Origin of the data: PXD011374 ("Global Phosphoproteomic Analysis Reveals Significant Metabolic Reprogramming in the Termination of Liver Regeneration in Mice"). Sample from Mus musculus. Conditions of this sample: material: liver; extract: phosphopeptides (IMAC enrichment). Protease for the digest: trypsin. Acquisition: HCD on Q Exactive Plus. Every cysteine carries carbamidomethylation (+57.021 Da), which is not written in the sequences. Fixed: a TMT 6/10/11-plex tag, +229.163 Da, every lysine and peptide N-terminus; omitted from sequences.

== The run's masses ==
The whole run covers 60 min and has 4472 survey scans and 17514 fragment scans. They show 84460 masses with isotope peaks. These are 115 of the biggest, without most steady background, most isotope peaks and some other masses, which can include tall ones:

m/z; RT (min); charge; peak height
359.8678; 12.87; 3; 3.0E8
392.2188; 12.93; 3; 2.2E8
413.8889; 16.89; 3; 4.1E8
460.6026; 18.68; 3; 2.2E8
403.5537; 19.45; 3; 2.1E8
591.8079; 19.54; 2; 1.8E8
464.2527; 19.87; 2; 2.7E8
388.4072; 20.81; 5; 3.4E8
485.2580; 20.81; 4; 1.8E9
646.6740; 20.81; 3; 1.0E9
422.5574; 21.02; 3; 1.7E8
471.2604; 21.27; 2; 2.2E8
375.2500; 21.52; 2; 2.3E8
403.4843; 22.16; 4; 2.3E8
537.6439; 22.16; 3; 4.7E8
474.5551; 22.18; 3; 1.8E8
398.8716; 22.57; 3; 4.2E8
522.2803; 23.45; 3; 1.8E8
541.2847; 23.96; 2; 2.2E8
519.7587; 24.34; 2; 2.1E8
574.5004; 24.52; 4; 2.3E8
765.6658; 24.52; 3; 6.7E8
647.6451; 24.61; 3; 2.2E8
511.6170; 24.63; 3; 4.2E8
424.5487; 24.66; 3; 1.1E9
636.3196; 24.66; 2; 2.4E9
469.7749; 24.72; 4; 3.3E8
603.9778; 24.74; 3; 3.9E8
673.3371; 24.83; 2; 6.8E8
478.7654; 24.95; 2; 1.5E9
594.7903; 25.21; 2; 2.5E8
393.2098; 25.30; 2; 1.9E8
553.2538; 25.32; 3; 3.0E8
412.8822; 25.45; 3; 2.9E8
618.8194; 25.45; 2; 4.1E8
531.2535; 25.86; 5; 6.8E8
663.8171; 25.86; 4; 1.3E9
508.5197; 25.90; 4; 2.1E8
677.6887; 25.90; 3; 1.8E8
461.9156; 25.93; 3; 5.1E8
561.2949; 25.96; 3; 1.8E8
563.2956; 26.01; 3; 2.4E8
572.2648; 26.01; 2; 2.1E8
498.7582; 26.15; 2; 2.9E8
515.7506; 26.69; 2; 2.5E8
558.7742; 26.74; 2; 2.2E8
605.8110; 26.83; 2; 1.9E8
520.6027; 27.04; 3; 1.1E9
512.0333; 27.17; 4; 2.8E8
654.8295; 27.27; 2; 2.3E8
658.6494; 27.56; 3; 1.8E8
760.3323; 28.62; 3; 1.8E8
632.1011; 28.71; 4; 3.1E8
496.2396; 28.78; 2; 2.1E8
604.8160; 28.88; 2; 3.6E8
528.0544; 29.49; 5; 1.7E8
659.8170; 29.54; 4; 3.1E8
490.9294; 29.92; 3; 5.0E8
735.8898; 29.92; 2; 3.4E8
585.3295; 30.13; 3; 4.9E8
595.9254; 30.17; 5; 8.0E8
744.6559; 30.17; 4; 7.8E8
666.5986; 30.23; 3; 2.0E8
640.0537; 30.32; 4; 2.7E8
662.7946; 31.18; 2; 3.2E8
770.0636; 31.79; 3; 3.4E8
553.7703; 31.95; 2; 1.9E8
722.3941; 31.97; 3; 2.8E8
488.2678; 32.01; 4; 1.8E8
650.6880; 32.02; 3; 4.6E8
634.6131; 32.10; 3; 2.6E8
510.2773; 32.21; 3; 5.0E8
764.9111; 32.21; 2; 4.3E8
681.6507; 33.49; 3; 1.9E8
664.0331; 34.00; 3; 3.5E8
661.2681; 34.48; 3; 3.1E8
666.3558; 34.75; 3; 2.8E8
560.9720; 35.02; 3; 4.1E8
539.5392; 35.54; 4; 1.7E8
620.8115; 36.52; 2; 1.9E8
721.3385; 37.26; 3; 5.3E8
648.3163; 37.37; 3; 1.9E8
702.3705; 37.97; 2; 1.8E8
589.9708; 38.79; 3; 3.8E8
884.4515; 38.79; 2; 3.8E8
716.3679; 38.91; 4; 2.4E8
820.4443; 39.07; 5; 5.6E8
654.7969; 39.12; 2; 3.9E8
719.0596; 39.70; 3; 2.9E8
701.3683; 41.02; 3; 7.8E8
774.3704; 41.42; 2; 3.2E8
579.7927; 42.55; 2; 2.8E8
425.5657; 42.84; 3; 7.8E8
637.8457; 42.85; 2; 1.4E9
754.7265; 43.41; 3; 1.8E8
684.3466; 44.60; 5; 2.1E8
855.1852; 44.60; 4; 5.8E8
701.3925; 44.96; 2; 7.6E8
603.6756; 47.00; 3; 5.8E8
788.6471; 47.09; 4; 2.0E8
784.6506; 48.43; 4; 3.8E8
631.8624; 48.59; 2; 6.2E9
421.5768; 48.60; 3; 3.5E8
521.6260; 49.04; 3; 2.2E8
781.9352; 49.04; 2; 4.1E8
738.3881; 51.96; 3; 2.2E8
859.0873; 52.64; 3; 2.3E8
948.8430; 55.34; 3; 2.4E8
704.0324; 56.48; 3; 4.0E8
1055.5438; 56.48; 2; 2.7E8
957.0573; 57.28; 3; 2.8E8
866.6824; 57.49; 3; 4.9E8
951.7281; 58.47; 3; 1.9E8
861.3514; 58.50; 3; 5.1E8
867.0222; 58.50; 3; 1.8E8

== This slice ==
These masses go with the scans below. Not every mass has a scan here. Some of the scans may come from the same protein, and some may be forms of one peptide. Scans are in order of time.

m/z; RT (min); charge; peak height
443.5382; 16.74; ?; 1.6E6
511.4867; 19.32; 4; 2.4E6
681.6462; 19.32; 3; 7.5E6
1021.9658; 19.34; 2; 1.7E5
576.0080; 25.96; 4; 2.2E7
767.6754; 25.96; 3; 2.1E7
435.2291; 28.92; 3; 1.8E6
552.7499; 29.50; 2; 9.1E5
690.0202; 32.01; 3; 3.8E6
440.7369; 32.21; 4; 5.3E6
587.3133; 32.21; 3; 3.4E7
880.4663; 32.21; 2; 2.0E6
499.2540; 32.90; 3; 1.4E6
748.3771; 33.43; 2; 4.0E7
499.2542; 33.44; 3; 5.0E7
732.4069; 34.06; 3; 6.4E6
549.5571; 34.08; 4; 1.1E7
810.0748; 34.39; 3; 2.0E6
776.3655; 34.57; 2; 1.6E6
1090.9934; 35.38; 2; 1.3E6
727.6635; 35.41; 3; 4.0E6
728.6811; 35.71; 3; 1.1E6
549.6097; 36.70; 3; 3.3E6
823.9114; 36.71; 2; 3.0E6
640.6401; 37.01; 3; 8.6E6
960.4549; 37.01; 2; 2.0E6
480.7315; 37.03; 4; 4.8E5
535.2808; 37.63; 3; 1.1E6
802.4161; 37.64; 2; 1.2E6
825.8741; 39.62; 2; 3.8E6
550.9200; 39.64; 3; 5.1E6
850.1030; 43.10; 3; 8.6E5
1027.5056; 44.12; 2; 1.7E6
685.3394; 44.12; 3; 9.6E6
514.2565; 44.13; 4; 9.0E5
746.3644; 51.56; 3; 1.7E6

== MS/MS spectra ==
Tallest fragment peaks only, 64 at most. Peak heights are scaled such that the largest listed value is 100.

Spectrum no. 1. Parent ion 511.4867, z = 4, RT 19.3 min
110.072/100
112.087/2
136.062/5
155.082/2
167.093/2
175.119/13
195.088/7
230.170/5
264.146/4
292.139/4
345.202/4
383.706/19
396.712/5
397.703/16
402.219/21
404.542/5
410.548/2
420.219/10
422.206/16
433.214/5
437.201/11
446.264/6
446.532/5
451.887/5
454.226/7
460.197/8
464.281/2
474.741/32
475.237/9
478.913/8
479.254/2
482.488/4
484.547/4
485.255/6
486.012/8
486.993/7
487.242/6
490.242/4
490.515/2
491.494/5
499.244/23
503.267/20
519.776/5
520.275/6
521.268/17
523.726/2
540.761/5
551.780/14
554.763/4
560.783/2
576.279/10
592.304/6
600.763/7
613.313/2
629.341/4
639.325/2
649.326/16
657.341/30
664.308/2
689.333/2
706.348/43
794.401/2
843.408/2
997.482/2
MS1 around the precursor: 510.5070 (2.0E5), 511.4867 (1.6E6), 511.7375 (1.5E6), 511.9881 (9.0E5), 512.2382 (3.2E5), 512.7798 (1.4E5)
What each peak is:
175.12 → y1 +R
420.22 → y4 +SSA
521.27 → y5 +T
592.30 → y6 +A
649.33 → y7 +G
706.35 → y8 +G
843.41 → y9 +H
422.21 → y9²⁺
997.48 → y11 +PG
499.24 → y11²⁺
402.22 → b2 +GD
503.27 → b3 +T
657.34 → b5 +PG
794.40 → b6 +H
397.70 → b6²⁺
523.73 → b8²⁺ +AT[Phospho]
600.76 → b10²⁺ +PG
446.53 → b11³⁺ +H
484.55 → b13³⁺ +GG
490.24 → y11-H2O²⁺
540.76 → y12-H3PO4²⁺
576.28 → y13-H3PO4²⁺
485.26 → b3-H2O
639.33 → b5-H2O
474.74 → b8-H3PO4²⁺
551.78 → b10-H3PO4²⁺
629.34 → a5
486.99 → precursor-H3PO4⁴⁺
155.08 → internal PG
167.09 → internal GH-CO
195.09 → internal GH
292.14 → internal PGH
110.07 → Imm-H
112.09 → Imm-R-NH3
230.17 → cleaved tag
487.24 → precursor-H3PO4⁴⁺ M+1
Assignment: GDTPGHAT[Phospho]PGHGGATSSAR 99%
Source protein: Splicing factor 3B subunit 1 (Sf3b1, Q99NB9)

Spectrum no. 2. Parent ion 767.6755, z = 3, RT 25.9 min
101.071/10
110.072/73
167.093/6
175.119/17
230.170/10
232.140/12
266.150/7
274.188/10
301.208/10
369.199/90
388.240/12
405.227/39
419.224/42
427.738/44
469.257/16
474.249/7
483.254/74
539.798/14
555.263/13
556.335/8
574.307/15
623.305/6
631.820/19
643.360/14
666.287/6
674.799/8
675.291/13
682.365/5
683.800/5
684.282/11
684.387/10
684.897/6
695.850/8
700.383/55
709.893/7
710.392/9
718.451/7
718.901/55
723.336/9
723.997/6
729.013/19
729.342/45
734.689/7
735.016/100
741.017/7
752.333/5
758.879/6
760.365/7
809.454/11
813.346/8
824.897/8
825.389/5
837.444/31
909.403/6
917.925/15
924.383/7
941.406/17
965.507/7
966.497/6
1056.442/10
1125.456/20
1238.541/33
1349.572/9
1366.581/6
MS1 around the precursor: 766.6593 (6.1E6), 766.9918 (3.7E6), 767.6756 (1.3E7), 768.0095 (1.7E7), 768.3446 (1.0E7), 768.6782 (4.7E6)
What each peak is:
175.12 → y1 +R
232.14 → y2 +G
369.20 → y3 +H
555.26 → y5 +AD
813.35 → y7 +EE
941.41 → y8 +Q
1056.44 → y9 +D
301.21 → b1 +A
388.24 → b2 +S
556.34 → b4 +PA
643.36 → b5 +S
700.38 → b6 +G
837.44 → b7 +H
419.22 → b7²⁺
965.51 → b8 +Q
483.25 → b8²⁺
539.80 → b9²⁺ +L
909.40 → b15²⁺
924.38 → y8-NH3
1125.46 → y10-H3PO4
1238.54 → y11-H3PO4
683.80 → y12-H3PO4²⁺
752.33 → y13-H3PO4²⁺
682.37 → b6-H2O
474.25 → b8-H2O²⁺
574.31 → b10-H3PO4²⁺
631.82 → b11-H3PO4²⁺
695.85 → b12-H3PO4²⁺
760.37 → b13-H3PO4²⁺
824.90 → b14-H3PO4²⁺
917.93 → b16-H3PO4²⁺
735.02 → precursor-H3PO4³⁺
101.07 → Imm-Q
110.07 → Imm-H
230.17 → cleaved tag
Assignment: ASPASGHQLS[Phospho]DQEEADHGR 99%
Source protein: Tight junction protein ZO-3 (Tjp3, Q9QXY1)

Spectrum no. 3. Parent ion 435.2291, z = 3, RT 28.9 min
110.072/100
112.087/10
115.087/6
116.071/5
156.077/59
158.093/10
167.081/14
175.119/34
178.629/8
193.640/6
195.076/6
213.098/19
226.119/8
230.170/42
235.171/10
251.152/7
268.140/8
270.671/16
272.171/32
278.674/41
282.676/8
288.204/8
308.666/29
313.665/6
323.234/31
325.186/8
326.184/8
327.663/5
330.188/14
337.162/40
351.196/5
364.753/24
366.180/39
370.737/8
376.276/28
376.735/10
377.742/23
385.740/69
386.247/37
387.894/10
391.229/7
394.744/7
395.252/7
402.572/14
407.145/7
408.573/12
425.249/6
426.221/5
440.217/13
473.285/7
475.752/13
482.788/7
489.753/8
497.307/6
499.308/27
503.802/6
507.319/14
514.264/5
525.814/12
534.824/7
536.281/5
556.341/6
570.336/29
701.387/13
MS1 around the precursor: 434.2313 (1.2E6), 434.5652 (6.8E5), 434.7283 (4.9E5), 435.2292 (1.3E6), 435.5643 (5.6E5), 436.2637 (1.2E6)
What each peak is:
156.08 → y1 +H
213.10 → y2 +G
326.18 → y3 +L
425.25 → y4 +V
193.64 → b1²⁺ +R
327.66 → b3²⁺ +TS[Phospho]
440.22 → b5²⁺ +PQ
489.75 → b6²⁺ +V
536.28 → y5-NH3
556.34 → b3-H3PO4
278.67 → b3-H3PO4²⁺
391.23 → b5-H3PO4²⁺
497.31 → b7-H3PO4²⁺
525.81 → b8-H3PO4²⁺
402.57 → precursor-H3PO4³⁺
325.19 → internal PQV
110.07 → Imm-H
112.09 → Imm-R-NH3
230.17 → cleaved tag
Assignment: RTS[Phospho]PQVLGH 90%; alternatively RT[Phospho]SPQVLGH 10%
Localization is not certain.
Source protein: FMR1-interacting protein NUFIP2 (Nufip2, Q5F2E7)

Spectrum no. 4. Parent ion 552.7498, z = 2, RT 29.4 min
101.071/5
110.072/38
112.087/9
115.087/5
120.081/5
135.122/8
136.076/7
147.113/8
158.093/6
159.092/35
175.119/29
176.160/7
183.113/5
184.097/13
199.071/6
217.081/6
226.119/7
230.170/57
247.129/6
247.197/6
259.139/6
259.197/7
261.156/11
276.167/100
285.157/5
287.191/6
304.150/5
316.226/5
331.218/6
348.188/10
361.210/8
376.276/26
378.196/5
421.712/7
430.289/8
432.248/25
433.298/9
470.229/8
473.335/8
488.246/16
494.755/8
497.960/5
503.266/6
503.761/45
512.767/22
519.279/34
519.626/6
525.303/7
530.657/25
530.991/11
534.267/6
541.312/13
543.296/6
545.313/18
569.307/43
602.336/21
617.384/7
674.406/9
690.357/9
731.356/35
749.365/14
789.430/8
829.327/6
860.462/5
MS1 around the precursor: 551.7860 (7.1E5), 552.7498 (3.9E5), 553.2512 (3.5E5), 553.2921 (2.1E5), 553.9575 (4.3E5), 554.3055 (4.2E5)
What each peak is:
175.12 → y1 +R
276.17 → y2 +T
488.25 → y4 +PD
287.19 → b1 +G
829.33 → b5
158.09 → y1-NH3
259.14 → y2-NH3
432.25 → b2-H2O
519.28 → b3-H3PO4
731.36 → b5-H3PO4
259.20 → a1
503.76 → precursor-H3PO4²⁺
112.09 → Imm-R-NH3
136.08 → Imm-Y
230.17 → cleaved tag
Assignment: GYS[Phospho]PDTR 60%
Source protein: Tight junction protein ZO-3 (Tjp3, Q9QXY1), if the peptide is right

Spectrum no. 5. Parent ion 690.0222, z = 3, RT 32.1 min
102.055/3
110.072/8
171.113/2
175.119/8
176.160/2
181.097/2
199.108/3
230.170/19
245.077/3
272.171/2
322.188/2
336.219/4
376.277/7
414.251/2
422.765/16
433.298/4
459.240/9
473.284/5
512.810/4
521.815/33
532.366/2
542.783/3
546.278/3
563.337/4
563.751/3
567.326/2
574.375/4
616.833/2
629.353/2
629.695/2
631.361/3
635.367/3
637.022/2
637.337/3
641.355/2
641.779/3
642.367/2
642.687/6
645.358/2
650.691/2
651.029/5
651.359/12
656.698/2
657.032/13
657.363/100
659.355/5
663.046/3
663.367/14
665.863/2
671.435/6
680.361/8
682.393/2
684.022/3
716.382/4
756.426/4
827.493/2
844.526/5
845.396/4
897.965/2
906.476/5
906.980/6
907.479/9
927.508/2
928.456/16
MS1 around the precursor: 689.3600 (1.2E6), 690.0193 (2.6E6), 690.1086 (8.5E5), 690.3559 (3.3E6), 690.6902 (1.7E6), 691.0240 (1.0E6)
What each peak is:
175.12 → y1 +R
844.53 → y6
422.77 → y6²⁺
473.28 → y7²⁺ +T
521.82 → y8²⁺ +P
459.24 → b3 +GGD
546.28 → b4 +S
659.36 → b5 +I
716.38 → b6 +G
827.49 → y6-NH3
414.25 → y6-NH3²⁺
512.81 → y8-H2O²⁺
563.34 → y9-H3PO4²⁺
756.43 → y13-H3PO4²⁺
641.36 → b5-H2O
928.46 → b8-H3PO4
631.36 → a5
657.36 → precursor-H3PO4³⁺
684.02 → precursor-H2O³⁺
171.11 → internal IG
181.10 → internal PT-H2O
199.11 → internal PT
102.06 → Imm-E
230.17 → cleaved tag
Assignment: GGDSIGET[Phospho]PTPGASKR 85%; alternatively GGDSIGETPT[Phospho]PGASKR 10%
Localization is not certain.
Source protein: Splicing factor 3B subunit 1 (Sf3b1, Q99NB9)

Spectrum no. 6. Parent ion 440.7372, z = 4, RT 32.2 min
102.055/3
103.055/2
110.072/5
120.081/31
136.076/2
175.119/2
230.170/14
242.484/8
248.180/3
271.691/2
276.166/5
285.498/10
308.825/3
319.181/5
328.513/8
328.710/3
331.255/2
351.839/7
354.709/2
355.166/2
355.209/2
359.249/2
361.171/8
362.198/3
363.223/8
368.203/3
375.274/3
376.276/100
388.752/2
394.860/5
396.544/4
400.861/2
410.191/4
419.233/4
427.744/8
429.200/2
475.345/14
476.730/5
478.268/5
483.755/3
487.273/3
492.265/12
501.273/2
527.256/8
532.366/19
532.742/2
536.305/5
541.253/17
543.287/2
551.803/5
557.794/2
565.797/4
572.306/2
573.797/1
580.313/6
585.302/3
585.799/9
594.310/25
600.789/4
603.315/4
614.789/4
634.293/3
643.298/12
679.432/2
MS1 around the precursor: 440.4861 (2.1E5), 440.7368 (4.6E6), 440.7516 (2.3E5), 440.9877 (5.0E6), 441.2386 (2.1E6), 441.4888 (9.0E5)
What each peak is:
376.28 → y1 +K
475.35 → y2 +V
532.37 → y3 +G
679.43 → y4 +F
271.69 → b2²⁺ +RR
328.71 → b3²⁺ +N
476.73 → b5²⁺ +S[Phospho]E
541.25 → b6²⁺ +E
361.17 → b6³⁺
614.79 → b7²⁺ +F
410.19 → b7³⁺
643.30 → b8²⁺ +G
429.20 → b8³⁺
359.25 → y1-NH3
363.22 → b4-H3PO4²⁺
427.74 → b5-H3PO4²⁺
492.27 → b6-H3PO4²⁺
532.74 → b6-NH3²⁺
565.80 → b7-H3PO4²⁺
594.31 → b8-H3PO4²⁺
634.29 → b8-H2O²⁺
102.06 → Imm-E
120.08 → Imm-F
230.17 → cleaved tag
Assignment: RRNS[Phospho]EEFGVK 99%
Source protein: Tight junction protein ZO-3 (Tjp3, Q9QXY1)

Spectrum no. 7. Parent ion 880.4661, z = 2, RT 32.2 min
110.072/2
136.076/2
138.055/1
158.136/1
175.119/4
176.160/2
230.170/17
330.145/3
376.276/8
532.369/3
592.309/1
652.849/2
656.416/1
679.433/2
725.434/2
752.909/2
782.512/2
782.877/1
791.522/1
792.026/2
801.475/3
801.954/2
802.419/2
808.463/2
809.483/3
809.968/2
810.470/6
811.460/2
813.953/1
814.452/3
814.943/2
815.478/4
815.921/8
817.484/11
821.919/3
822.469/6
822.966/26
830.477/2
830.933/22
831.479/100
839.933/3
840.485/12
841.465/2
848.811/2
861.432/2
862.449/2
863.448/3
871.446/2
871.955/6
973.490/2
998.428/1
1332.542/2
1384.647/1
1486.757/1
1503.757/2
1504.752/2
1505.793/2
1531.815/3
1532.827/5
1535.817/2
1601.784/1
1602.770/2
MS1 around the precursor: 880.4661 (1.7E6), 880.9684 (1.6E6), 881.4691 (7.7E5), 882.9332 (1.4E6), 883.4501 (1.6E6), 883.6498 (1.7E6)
The same neutral mass as scan 6, in a different charge state and at about the same time. Shared peaks include scan 6's y1, y3 and y4.
What each peak is:
376.28 → y1 +K
532.37 → y3 +GV
679.43 → y4 +F
808.46 → y5 +E
656.42 → b3 +RRN
1384.65 → b9
725.43 → b4-H3PO4
831.48 → precursor-H3PO4²⁺
871.45 → precursor-H2O²⁺
871.96 → precursor-NH3²⁺
230.17 → cleaved tag
Assignment: RRNS[Phospho]EEFGVK 99%
Source protein: Tight junction protein ZO-3 (Tjp3, Q9QXY1)

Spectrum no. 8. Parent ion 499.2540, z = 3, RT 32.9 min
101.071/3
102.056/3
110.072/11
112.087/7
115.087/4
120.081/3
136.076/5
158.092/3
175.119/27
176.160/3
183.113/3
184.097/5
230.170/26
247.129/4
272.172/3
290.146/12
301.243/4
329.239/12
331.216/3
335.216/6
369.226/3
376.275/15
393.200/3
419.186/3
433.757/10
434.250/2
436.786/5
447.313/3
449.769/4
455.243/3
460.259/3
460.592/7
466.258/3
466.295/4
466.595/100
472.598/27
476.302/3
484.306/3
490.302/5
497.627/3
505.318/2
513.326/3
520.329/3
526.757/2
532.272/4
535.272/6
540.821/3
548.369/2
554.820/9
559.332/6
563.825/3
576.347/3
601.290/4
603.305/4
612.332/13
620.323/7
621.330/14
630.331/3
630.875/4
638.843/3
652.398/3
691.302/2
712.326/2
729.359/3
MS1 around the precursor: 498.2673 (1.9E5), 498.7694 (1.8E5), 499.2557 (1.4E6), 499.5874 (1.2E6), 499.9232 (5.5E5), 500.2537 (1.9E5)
What each peak is:
175.12 → y1 +R
290.15 → y2 +D
419.19 → y3 +E
532.27 → y4 +L
329.24 → b1 +V
513.33 → b3 +PS
335.22 → b4²⁺ +R
158.09 → y1-NH3
601.29 → y5-H3PO4
729.36 → y6-H3PO4
535.27 → y9-H3PO4²⁺
652.40 → b4-NH3
433.76 → b6-H3PO4²⁺
490.30 → b7-H3PO4²⁺
554.82 → b8-H3PO4²⁺
612.33 → b9-H3PO4²⁺
301.24 → a1
466.60 → precursor-H3PO4³⁺
101.07 → Imm-Q
102.06 → Imm-E
112.09 → Imm-R-NH3
230.17 → cleaved tag
Assignment: VPSRQS[Phospho]LEDR 99%
Source protein: Tight junction protein ZO-3 (Tjp3, Q9QXY1)

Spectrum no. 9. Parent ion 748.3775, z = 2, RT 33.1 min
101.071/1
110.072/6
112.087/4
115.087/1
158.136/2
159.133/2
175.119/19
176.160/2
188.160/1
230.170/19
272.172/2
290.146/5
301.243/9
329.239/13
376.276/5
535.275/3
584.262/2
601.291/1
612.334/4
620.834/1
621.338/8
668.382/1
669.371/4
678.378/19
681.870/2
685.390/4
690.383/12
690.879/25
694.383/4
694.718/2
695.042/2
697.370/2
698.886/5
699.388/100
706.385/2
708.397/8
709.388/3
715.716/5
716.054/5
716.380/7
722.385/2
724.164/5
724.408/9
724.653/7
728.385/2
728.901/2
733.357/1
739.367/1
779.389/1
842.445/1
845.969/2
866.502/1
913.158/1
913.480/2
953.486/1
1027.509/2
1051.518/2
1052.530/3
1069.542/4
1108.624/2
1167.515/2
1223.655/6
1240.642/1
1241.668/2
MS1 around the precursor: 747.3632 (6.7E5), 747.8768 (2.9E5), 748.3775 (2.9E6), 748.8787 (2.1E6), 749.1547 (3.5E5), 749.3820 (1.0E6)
Same neutral mass as scan 8, at another charge and at about the same time. Shared peaks include that scan's b1, y1 and y2.
What each peak is:
175.12 → y1 +R
290.15 → y2 +D
1167.52 → y9
584.26 → y9²⁺
329.24 → b1 +V
601.29 → y5-H3PO4
1069.54 → y9-H3PO4
535.28 → y9-H3PO4²⁺
866.50 → b6-H3PO4
1108.62 → b8-H3PO4
1223.66 → b9-H3PO4
612.33 → b9-H3PO4²⁺
301.24 → a1
699.39 → precursor-H3PO4²⁺
739.37 → precursor-H2O²⁺
101.07 → Imm-Q
112.09 → Imm-R-NH3
230.17 → cleaved tag
Assignment: VPSRQS[Phospho]LEDR 85%; alternatively VPS[Phospho]RQSLEDR 15%
Localization is not certain.
Source protein: Tight junction protein ZO-3 (Tjp3, Q9QXY1)

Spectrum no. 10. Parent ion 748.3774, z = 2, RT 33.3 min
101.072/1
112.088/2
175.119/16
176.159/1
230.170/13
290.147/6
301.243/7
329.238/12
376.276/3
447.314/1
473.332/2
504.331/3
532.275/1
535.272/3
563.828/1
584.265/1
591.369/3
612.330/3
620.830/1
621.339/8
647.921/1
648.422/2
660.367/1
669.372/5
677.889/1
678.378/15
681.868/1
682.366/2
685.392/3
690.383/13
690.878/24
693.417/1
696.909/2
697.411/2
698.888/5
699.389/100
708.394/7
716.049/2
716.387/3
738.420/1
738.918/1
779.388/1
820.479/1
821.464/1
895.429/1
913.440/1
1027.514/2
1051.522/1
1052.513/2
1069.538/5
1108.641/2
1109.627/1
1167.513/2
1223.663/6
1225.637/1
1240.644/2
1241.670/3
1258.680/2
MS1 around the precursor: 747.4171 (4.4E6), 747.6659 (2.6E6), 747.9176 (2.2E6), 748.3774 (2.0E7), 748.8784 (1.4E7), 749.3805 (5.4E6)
What each peak is:
175.12 → y1 +R
290.15 → y2 +D
532.28 → y4 +LE
1167.51 → y9
584.27 → y9²⁺
329.24 → b1 +V
1069.54 → y9-H3PO4
535.27 → y9-H3PO4²⁺
1108.64 → b8-H3PO4
1223.66 → b9-H3PO4
612.33 → b9-H3PO4²⁺
301.24 → a1
699.39 → precursor-H3PO4²⁺
101.07 → Imm-Q
112.09 → Imm-R-NH3
230.17 → cleaved tag
Assignment: VPSRQS[Phospho]LEDR 45%; alternatively VPS[Phospho]RQSLEDR 45%
Localization is not certain.
Source protein: Tight junction protein ZO-3 (Tjp3, Q9QXY1)

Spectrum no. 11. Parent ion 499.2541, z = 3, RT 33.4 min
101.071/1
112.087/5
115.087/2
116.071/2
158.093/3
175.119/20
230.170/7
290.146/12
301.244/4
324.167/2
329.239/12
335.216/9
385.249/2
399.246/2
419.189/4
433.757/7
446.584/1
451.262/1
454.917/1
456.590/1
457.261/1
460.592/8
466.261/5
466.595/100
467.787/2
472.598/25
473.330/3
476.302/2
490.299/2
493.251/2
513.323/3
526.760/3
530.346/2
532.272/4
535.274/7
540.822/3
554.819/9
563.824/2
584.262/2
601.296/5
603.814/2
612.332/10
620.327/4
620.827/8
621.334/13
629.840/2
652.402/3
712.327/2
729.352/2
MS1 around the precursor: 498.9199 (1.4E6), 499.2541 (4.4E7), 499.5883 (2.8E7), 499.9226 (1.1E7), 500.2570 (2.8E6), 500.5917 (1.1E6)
Same neutral mass as scan 9, at another charge and at about the same time. Shared peaks include scan 9's b1, y1, y2 and y9²⁺.
What each peak is:
175.12 → y1 +R
290.15 → y2 +D
419.19 → y3 +E
532.27 → y4 +L
584.26 → y9²⁺
329.24 → b1 +V
513.32 → b3 +PS
335.22 → b4²⁺ +R
399.25 → b5²⁺ +Q
603.81 → b8²⁺ +S[Phospho]LE
158.09 → y1-NH3
601.30 → y5-H3PO4
729.35 → y6-H3PO4
535.27 → y9-H3PO4²⁺
652.40 → b4-NH3
433.76 → b6-H3PO4²⁺
490.30 → b7-H3PO4²⁺
554.82 → b8-H3PO4²⁺
612.33 → b9-H3PO4²⁺
301.24 → a1
466.60 → precursor-H3PO4³⁺
493.25 → precursor-H2O³⁺
101.07 → Imm-Q
112.09 → Imm-R-NH3
230.17 → cleaved tag
Assignment: VPSRQS[Phospho]LEDR 99%
Source protein: Tight junction protein ZO-3 (Tjp3, Q9QXY1)

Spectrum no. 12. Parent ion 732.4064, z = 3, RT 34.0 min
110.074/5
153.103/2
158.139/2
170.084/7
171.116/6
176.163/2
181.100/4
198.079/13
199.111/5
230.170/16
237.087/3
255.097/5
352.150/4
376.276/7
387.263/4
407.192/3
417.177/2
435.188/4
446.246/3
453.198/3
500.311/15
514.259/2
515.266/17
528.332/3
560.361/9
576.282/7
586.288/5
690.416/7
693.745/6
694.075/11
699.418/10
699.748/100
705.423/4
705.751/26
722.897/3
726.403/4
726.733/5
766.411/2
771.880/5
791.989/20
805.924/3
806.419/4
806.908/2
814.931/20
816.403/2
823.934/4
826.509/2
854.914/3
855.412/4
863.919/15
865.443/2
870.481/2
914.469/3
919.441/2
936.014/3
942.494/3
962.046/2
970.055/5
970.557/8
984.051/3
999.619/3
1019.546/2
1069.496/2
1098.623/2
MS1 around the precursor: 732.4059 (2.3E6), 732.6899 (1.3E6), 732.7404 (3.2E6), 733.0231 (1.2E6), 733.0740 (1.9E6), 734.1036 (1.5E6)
What each peak is:
376.28 → y1 +K
387.26 → y4²⁺ +QLR
999.62 → y6 +PE
500.31 → y6²⁺
791.99 → y9²⁺ +PKE
528.33 → y9³⁺
446.25 → b2 +SE
515.27 → b3-H3PO4
1098.62 → b6-H3PO4
699.75 → precursor-H3PO4³⁺
726.40 → precursor-H2O³⁺
726.73 → precursor-NH3³⁺
230.17 → cleaved tag
Assignment: SES[Phospho]PKEPEQLRK 90%
Source protein: Heterogeneous nuclear ribonucleoprotein A1 (Hnrnpa1, P49312)

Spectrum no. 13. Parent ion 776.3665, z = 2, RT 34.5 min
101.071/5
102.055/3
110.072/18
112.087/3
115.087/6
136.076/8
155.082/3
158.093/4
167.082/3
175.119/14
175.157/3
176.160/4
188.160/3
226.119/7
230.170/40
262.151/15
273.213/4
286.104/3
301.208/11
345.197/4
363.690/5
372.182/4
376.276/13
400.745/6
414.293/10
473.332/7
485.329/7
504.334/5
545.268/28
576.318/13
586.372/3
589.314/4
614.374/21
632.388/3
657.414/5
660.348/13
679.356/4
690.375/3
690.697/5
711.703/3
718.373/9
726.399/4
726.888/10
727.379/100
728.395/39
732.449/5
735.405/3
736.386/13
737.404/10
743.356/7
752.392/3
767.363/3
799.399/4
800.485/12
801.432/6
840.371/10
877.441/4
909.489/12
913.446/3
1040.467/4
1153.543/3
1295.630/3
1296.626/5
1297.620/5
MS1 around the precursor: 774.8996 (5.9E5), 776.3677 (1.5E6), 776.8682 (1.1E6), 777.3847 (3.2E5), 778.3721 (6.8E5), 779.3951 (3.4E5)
What each peak is:
175.12 → y1 +R
262.15 → y2 +S
545.27 → y5 +PGE
301.21 → b1 +A
414.29 → b2 +I
485.33 → b3 +A
614.37 → b4 +E
158.09 → y1-NH3
1040.47 → y10-H3PO4
1153.54 → y11-H3PO4
909.49 → b7-H3PO4
273.21 → a1
727.38 → precursor-H3PO4²⁺
767.36 → precursor-H2O²⁺
155.08 → internal PG
102.06 → Imm-E
112.09 → Imm-R-NH3
230.17 → cleaved tag
Assignment: AIAEPES[Phospho]PGESR 99%
Source protein: Tight junction protein ZO-3 (Tjp3, Q9QXY1)

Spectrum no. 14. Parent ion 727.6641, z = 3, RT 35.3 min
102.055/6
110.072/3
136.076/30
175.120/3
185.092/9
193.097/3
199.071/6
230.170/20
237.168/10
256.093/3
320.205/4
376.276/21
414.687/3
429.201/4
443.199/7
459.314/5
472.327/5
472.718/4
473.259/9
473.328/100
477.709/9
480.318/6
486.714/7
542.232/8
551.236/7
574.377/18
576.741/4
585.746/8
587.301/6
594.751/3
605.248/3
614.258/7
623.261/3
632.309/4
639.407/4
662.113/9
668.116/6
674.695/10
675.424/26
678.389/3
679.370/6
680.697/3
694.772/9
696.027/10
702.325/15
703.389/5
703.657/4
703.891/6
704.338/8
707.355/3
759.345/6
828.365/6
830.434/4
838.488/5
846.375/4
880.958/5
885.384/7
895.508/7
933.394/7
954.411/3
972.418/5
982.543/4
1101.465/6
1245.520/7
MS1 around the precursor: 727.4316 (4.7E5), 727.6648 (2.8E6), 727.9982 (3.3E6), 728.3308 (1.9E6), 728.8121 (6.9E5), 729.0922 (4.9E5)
What each peak is:
376.28 → y1 +K
473.33 → y2 +P
237.17 → y2²⁺
574.38 → y3 +T
675.42 → y4 +T
838.49 → y5 +Y
895.51 → y6 +G
982.54 → y7 +S
473.26 → b3 +GAD
587.30 → b4 +N
702.33 → b5 +D
759.35 → b6 +G
828.37 → b7-H3PO4
885.38 → b8-H3PO4
972.42 → b9-H3PO4
1101.47 → b10-H3PO4
1245.52 → b12-H3PO4
102.06 → Imm-E
136.08 → Imm-Y
230.17 → cleaved tag
Assignment: GADNDGS[Phospho]GSESGYTTPK 90%; alternatively GADNDGSGS[Phospho]ESGYTTPK 5%
Localization is not certain.
Source protein: FMR1-interacting protein NUFIP2 (Nufip2, Q5F2E7)

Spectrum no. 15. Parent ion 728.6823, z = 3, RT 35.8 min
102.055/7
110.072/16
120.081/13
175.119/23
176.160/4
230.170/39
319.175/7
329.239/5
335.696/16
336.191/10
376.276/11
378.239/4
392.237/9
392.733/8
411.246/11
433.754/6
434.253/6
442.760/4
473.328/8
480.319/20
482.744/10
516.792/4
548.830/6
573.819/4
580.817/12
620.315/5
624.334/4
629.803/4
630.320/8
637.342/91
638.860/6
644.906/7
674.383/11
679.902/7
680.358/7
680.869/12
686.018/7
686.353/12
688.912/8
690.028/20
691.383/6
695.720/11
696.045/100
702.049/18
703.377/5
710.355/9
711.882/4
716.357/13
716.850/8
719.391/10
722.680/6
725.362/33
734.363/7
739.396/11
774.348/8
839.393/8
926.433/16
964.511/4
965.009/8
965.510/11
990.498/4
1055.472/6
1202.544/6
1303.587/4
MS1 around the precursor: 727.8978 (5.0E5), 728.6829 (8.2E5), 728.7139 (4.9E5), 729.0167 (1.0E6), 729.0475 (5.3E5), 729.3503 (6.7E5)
What each peak is: no ion series assigned
Assignment: no confident match

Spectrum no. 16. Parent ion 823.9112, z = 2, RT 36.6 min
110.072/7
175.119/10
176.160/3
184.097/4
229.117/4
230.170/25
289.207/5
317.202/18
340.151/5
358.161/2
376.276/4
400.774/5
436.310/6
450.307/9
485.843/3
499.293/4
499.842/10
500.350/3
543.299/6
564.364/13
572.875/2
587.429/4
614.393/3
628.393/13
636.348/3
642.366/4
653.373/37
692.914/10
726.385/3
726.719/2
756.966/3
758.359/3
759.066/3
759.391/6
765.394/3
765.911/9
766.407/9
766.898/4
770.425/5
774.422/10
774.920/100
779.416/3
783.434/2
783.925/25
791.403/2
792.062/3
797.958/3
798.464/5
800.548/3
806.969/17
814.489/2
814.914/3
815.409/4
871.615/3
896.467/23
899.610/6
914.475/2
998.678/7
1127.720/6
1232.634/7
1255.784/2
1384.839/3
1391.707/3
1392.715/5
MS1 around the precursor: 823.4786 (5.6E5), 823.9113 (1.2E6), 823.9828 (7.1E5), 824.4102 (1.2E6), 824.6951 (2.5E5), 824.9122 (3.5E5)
What each peak is:
175.12 → y1 +R
653.37 → y6
317.20 → b1 +S
543.30 → b3 +PE
642.37 → b4 +V
770.43 → b5 +Q
636.35 → y6-NH3
779.42 → y8-H3PO4
1232.63 → y12-H3PO4
896.47 → b7-H3PO4
289.21 → a1
774.92 → precursor-H3PO4²⁺
229.12 → internal EV
230.17 → cleaved tag
Assignment: SPEVQGS[Phospho]PGPLNR 99%
Source protein: Protein Shroom1 (Shroom1, Q5SX79)

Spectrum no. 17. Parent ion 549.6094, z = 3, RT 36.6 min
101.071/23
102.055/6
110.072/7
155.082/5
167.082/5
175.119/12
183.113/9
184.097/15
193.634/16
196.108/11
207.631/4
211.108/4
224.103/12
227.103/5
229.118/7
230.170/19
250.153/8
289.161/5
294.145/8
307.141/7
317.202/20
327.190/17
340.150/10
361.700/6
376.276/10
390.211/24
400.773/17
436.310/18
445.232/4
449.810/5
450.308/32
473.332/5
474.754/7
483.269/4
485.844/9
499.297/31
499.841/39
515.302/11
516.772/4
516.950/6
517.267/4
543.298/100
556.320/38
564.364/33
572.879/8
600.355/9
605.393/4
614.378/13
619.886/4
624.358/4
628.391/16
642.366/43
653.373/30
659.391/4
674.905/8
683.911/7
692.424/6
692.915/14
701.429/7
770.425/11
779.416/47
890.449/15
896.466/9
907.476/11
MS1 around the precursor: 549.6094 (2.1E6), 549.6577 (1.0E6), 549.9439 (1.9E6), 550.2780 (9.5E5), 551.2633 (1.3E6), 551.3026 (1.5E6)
The same neutral mass as scan 16, in a different charge state and at about the same time. Recurring here: scan 16's b1, b3, b4, b5, y1 and y6.
What each peak is:
175.12 → y1 +R
289.16 → y2 +N
499.30 → y4 +PL
250.15 → y4²⁺
556.32 → y5 +G
653.37 → y6 +P
327.19 → y6²⁺
317.20 → b1 +S
543.30 → b3 +PE
642.37 → b4 +V
770.43 → b5 +Q
361.70 → y7-H3PO4²⁺
779.42 → y8-H3PO4
390.21 → y8-H3PO4²⁺
907.48 → y9-H3PO4
624.36 → b4-H2O
896.47 → b7-H3PO4
515.30 → a3
516.95 → precursor-H3PO4³⁺
155.08 → internal PG
211.11 → internal EV-H2O
227.10 → internal PE
229.12 → internal EV
101.07 → Imm-Q
102.06 → Imm-E
230.17 → cleaved tag
Assignment: SPEVQGS[Phospho]PGPLNR 99%
Source protein: Protein Shroom1 (Shroom1, Q5SX79)

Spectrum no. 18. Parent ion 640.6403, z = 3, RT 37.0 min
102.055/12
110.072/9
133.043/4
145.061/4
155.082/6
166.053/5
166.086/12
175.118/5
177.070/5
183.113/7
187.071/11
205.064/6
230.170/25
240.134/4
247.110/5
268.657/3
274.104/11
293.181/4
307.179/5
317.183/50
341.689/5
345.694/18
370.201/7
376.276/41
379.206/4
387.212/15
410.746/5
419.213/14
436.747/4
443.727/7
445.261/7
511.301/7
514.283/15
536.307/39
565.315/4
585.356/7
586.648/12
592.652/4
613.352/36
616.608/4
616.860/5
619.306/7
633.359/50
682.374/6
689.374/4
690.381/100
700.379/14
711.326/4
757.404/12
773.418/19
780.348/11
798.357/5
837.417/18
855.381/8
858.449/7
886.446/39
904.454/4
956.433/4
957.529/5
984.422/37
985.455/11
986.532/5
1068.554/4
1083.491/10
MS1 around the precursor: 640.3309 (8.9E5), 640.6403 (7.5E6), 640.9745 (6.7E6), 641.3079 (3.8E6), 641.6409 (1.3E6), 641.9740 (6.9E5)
What each peak is:
376.28 → y1 +K
536.31 → y2 +C
268.66 → y2²⁺
633.36 → y3 +P
317.18 → y3²⁺
690.38 → y4 +G
345.69 → y4²⁺
837.42 → y5 +M[Oxidation]
419.21 → y5²⁺
445.26 → b2 +SQ
711.33 → b4 +S[Phospho]V
798.36 → b5 +S
855.38 → b6 +G
984.42 → b7 +E
1083.49 → b8 +V
773.42 → y5-CH4SO
387.21 → y5-CH4SO²⁺
514.28 → b3-H3PO4
613.35 → b4-H3PO4
700.38 → b5-H3PO4
780.35 → b5-H2O
757.40 → b6-H3PO4
886.45 → b7-H3PO4
956.43 → a7
619.31 → precursor-CH4SO³⁺
145.06 → internal SG
155.08 → internal GP
177.07 → internal M[Oxidation]G-CO
187.07 → internal GE
205.06 → internal M[Oxidation]G
247.11 → internal VM[Oxidation]
274.10 → internal SGE
102.06 → Imm-E
133.04 → Imm-C(cam)
230.17 → cleaved tag
Assignment: SQS[Phospho]VSGEVM[Oxidation]GPCK 98%
Source protein: Protein Shroom1 (Shroom1, Q5SX79)

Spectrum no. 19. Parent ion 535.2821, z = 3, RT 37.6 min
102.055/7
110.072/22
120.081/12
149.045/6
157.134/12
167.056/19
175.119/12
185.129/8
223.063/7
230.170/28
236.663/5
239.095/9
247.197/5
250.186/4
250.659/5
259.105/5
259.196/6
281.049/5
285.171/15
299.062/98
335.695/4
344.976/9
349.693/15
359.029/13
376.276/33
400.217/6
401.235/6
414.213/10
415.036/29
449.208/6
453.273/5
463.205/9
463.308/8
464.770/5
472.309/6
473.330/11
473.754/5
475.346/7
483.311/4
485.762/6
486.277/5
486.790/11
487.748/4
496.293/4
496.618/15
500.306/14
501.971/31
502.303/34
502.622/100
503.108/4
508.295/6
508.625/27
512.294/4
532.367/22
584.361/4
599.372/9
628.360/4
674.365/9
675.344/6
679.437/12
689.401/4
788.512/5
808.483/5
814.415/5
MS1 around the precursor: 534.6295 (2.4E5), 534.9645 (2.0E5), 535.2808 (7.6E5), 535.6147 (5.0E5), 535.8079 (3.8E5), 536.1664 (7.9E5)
Against scan 7, the neutral mass is about 156.09 Da lighter. Shared peaks include that scan's y1, y3 and y4.
What each peak is:
376.28 → y1 +K
475.35 → y2 +V
532.37 → y3 +G
679.44 → y4 +F
808.48 → y5 +E
250.66 → b2²⁺ +RN
463.21 → b5²⁺ +S[Phospho]EE
285.17 → b3-H3PO4²⁺
349.69 → b4-H3PO4²⁺
414.21 → b5-H3PO4²⁺
487.75 → b6-H3PO4²⁺
502.62 → precursor-H3PO4³⁺
102.06 → Imm-E
120.08 → Imm-F
230.17 → cleaved tag
Assignment: RNS[Phospho]EEFGVK 99%
Source protein: Tight junction protein ZO-3 (Tjp3, Q9QXY1)

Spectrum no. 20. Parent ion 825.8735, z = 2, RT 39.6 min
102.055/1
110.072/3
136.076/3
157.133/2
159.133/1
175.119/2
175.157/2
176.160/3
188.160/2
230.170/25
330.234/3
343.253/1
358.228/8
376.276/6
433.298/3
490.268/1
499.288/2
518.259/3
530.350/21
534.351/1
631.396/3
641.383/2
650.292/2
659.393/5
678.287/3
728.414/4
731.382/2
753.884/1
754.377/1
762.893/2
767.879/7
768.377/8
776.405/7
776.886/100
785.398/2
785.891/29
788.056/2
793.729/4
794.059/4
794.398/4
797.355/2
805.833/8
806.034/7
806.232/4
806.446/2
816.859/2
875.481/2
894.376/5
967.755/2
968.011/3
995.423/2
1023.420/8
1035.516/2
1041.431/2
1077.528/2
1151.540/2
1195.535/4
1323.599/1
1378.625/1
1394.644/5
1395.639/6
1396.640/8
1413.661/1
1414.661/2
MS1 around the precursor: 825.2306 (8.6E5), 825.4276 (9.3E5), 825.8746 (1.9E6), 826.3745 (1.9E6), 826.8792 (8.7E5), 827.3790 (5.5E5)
What each peak is:
376.28 → y1 +K
433.30 → y2 +G
530.35 → y3 +P
659.39 → y4 +E
358.23 → b1 +Q
518.26 → b2 +C
678.29 → b3 +C
641.38 → y4-H2O
728.41 → y5-H3PO4
875.48 → y6-H3PO4
1035.52 → y7-H3PO4
1195.54 → y8-H3PO4
894.38 → b5-H3PO4
1023.42 → b6-H3PO4
330.23 → a1
490.27 → a2
650.29 → a3
776.89 → precursor-H3PO4²⁺
102.06 → Imm-E
230.17 → cleaved tag
Assignment: QCCFS[Phospho]EPGK 99%
Source protein: Protein Shroom1 (Shroom1, Q5SX79)

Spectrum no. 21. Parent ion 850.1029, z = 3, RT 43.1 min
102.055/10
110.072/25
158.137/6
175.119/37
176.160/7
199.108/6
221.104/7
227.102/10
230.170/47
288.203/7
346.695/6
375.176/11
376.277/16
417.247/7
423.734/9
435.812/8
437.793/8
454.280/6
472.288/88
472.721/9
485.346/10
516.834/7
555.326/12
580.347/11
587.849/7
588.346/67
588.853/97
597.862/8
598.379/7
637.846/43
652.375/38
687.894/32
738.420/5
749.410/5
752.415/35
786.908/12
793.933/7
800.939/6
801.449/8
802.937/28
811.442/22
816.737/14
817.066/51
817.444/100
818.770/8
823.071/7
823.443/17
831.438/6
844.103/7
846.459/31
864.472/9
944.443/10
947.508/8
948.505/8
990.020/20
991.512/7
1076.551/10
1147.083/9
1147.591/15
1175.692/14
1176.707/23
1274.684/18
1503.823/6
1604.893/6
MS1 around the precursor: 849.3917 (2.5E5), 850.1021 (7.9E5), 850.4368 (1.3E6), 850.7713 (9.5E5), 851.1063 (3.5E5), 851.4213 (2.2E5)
What each peak is:
175.12 → y1 +R
288.20 → y2 +L
472.29 → y4 +PS
944.44 → y8
472.72 → y8²⁺
437.79 → b4²⁺
1175.69 → b6 +WD
588.35 → b6²⁺
652.38 → b7²⁺ +Q
687.89 → b8²⁺ +A
1503.82 → b9 +E
752.42 → b9²⁺
802.94 → b10²⁺ +T
948.51 → b13²⁺ +PGH
454.28 → y4-H2O
555.33 → y5-H3PO4
346.70 → y6-H3PO4²⁺
749.41 → y7-H3PO4
846.46 → y8-H3PO4
423.73 → y8-H3PO4²⁺
947.51 → y9-H3PO4
1076.55 → y10-H3PO4
1147.59 → y11-H3PO4
793.93 → b10-H2O²⁺
990.02 → b14-H3PO4²⁺
817.44 → precursor-H3PO4³⁺
844.10 → precursor-H2O³⁺
199.11 → internal TP
102.06 → Imm-E
110.07 → Imm-H
230.17 → cleaved tag
588.85 → b6²⁺ M+1
Assignment: KLSSWDQAETPGHT[Phospho]PSLR 99%
Source protein: Splicing factor 3B subunit 1 (Sf3b1, Q99NB9)

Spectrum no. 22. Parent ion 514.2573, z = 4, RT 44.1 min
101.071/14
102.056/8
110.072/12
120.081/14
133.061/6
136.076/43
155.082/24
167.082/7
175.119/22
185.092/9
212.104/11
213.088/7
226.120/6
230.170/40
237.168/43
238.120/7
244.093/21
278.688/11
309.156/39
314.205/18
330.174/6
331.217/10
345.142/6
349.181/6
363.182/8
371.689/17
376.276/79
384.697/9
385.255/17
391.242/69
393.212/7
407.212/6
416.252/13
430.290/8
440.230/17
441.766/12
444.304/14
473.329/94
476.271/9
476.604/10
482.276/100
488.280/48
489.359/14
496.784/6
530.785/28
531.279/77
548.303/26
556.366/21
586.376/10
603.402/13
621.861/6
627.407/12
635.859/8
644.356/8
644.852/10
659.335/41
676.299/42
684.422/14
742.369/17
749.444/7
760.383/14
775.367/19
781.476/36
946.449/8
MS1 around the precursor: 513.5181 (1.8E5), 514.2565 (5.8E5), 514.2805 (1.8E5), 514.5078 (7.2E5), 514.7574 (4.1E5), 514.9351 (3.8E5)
What each peak is:
376.28 → y1 +K
473.33 → y2 +P
237.17 → y2²⁺
440.23 → y6²⁺
416.25 → b1 +W
531.28 → b2 +D
659.34 → b3 +Q
760.38 → b4 +T
946.45 → b6 +AD
556.37 → y3-H3PO4
278.69 → y3-H3PO4²⁺
627.41 → y4-H3PO4
314.21 → y4-H3PO4²⁺
684.42 → y5-H3PO4
781.48 → y6-H3PO4
391.24 → y6-H3PO4²⁺
441.77 → y7-H3PO4²⁺
742.37 → b4-H2O
155.08 → internal PG
226.12 → internal PGA
244.09 → internal DQ
345.14 → internal DQT
101.07 → Imm-Q
230.17 → cleaved tag
Assignment: WDQTADQTPGAT[Phospho]PK 99%
Source protein: Splicing factor 3B subunit 1 (Sf3b1, Q99NB9)

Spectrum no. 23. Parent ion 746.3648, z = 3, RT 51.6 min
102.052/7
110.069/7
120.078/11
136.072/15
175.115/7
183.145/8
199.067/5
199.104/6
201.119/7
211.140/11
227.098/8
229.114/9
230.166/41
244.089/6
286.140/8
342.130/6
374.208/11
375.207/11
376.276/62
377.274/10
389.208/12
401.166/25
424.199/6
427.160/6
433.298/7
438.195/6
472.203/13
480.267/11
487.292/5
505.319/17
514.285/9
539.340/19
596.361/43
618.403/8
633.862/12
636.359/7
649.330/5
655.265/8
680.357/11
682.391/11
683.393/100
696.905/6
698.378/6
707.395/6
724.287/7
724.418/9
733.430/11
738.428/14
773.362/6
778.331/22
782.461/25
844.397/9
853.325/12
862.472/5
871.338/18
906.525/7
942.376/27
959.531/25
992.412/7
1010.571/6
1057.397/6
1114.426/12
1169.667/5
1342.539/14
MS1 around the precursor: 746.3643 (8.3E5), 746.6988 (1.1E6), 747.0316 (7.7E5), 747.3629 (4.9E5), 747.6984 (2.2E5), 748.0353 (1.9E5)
What each peak is:
376.28 → y1 +K
539.34 → y2 +Y
596.36 → y3 +G
683.39 → y4 +S
782.46 → y5 +V
1010.57 → y7 +DL
655.27 → b5
871.34 → b7 +SE
942.38 → b8 +A
1057.40 → b9 +N[Deamidated]
1114.43 → b10 +G
1342.54 → b12 +LD
724.29 → b6-H2O
773.36 → b7-H3PO4
853.33 → b7-H2O
844.40 → b8-H3PO4
286.14 → internal N[Deamidated]GL
401.17 → internal N[Deamidated]GLD
Assignment: SS[Phospho]GGGSEAN[Deamidated]GLDLVSGYK 90%
Source protein: Tight junction protein ZO-3 (Tjp3, Q9QXY1)

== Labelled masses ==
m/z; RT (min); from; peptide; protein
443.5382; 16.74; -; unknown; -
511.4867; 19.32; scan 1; GDTPGHAT[Phospho]PGHGGATSSAR; Sf3b1
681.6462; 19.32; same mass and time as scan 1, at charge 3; GDTPGHAT[Phospho]PGHGGATSSAR; Sf3b1
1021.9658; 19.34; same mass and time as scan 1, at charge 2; GDTPGHAT[Phospho]PGHGGATSSAR; Sf3b1
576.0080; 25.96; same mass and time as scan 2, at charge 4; ASPASGHQLS[Phospho]DQEEADHGR; Tjp3
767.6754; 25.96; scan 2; ASPASGHQLS[Phospho]DQEEADHGR; Tjp3
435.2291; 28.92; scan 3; RTS[Phospho]PQVLGH (site uncertain); Nufip2
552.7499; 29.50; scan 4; GYS[Phospho]PDTR (uncertain); Tjp3, if the peptide is right
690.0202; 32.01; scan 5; GGDSIGET[Phospho]PTPGASKR (site uncertain); Sf3b1
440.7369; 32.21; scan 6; RRNS[Phospho]EEFGVK; Tjp3
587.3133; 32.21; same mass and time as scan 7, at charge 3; RRNS[Phospho]EEFGVK; Tjp3
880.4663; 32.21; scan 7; RRNS[Phospho]EEFGVK; Tjp3
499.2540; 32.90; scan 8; VPSRQS[Phospho]LEDR; Tjp3
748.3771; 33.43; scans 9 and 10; VPSRQS[Phospho]LEDR (site uncertain); Tjp3
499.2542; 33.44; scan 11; VPSRQS[Phospho]LEDR; Tjp3
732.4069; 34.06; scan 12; SES[Phospho]PKEPEQLRK; Hnrnpa1
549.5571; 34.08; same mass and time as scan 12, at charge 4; SES[Phospho]PKEPEQLRK; Hnrnpa1
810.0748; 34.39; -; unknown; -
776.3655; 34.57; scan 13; AIAEPES[Phospho]PGESR; Tjp3
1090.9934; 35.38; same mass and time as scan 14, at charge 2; GADNDGS[Phospho]GSESGYTTPK (site uncertain); Nufip2
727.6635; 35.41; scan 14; GADNDGS[Phospho]GSESGYTTPK (site uncertain); Nufip2
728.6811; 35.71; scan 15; unknown; -
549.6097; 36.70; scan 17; SPEVQGS[Phospho]PGPLNR; Shroom1
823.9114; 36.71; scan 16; SPEVQGS[Phospho]PGPLNR; Shroom1
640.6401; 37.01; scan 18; SQS[Phospho]VSGEVM[Oxidation]GPCK; Shroom1
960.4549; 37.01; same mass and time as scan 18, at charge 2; SQS[Phospho]VSGEVM[Oxidation]GPCK; Shroom1
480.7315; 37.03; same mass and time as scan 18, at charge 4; SQS[Phospho]VSGEVM[Oxidation]GPCK; Shroom1
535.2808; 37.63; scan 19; RNS[Phospho]EEFGVK; Tjp3
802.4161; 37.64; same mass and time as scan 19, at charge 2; RNS[Phospho]EEFGVK; Tjp3
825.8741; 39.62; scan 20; QCCFS[Phospho]EPGK; Shroom1
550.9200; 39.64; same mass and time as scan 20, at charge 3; QCCFS[Phospho]EPGK; Shroom1
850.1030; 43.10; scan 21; KLSSWDQAETPGHT[Phospho]PSLR; Sf3b1
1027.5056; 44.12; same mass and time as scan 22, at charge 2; WDQTADQTPGAT[Phospho]PK; Sf3b1
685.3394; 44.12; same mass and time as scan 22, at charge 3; WDQTADQTPGAT[Phospho]PK; Sf3b1
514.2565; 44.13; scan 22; WDQTADQTPGAT[Phospho]PK; Sf3b1
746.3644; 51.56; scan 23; SS[Phospho]GGGSEAN[Deamidated]GLDLVSGYK; Tjp3

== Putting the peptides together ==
- Scans 1, 5, 21 and 22: 4 peptides of Splicing factor 3B subunit 1 (Sf3b1, Q99NB9). These scans cover residues 200-231, 271-289 and 319-334 of its 1304 residues.
- Scans 2, 6, 7, 8, 9, 10, 11, 13, 19 and 23: 6 peptides of Tight junction protein ZO-3 (Tjp3, Q9QXY1). These scans cover residues 102-120, 156-173, 192-201, 337-348 and 354-363 of its 905 residues. Scan 4 may belong here too.
- Scans 3 and 14: 2 peptides of FMR1-interacting protein NUFIP2 (Nufip2, Q5F2E7). These scans cover residues 207-223 and 568-576 of its 692 residues.
- Scans 16, 17, 18 and 20: 3 peptides of Protein Shroom1 (Shroom1, Q5SX79). These scans cover residues 97-109, 220-228 and 291-303 of its 823 residues.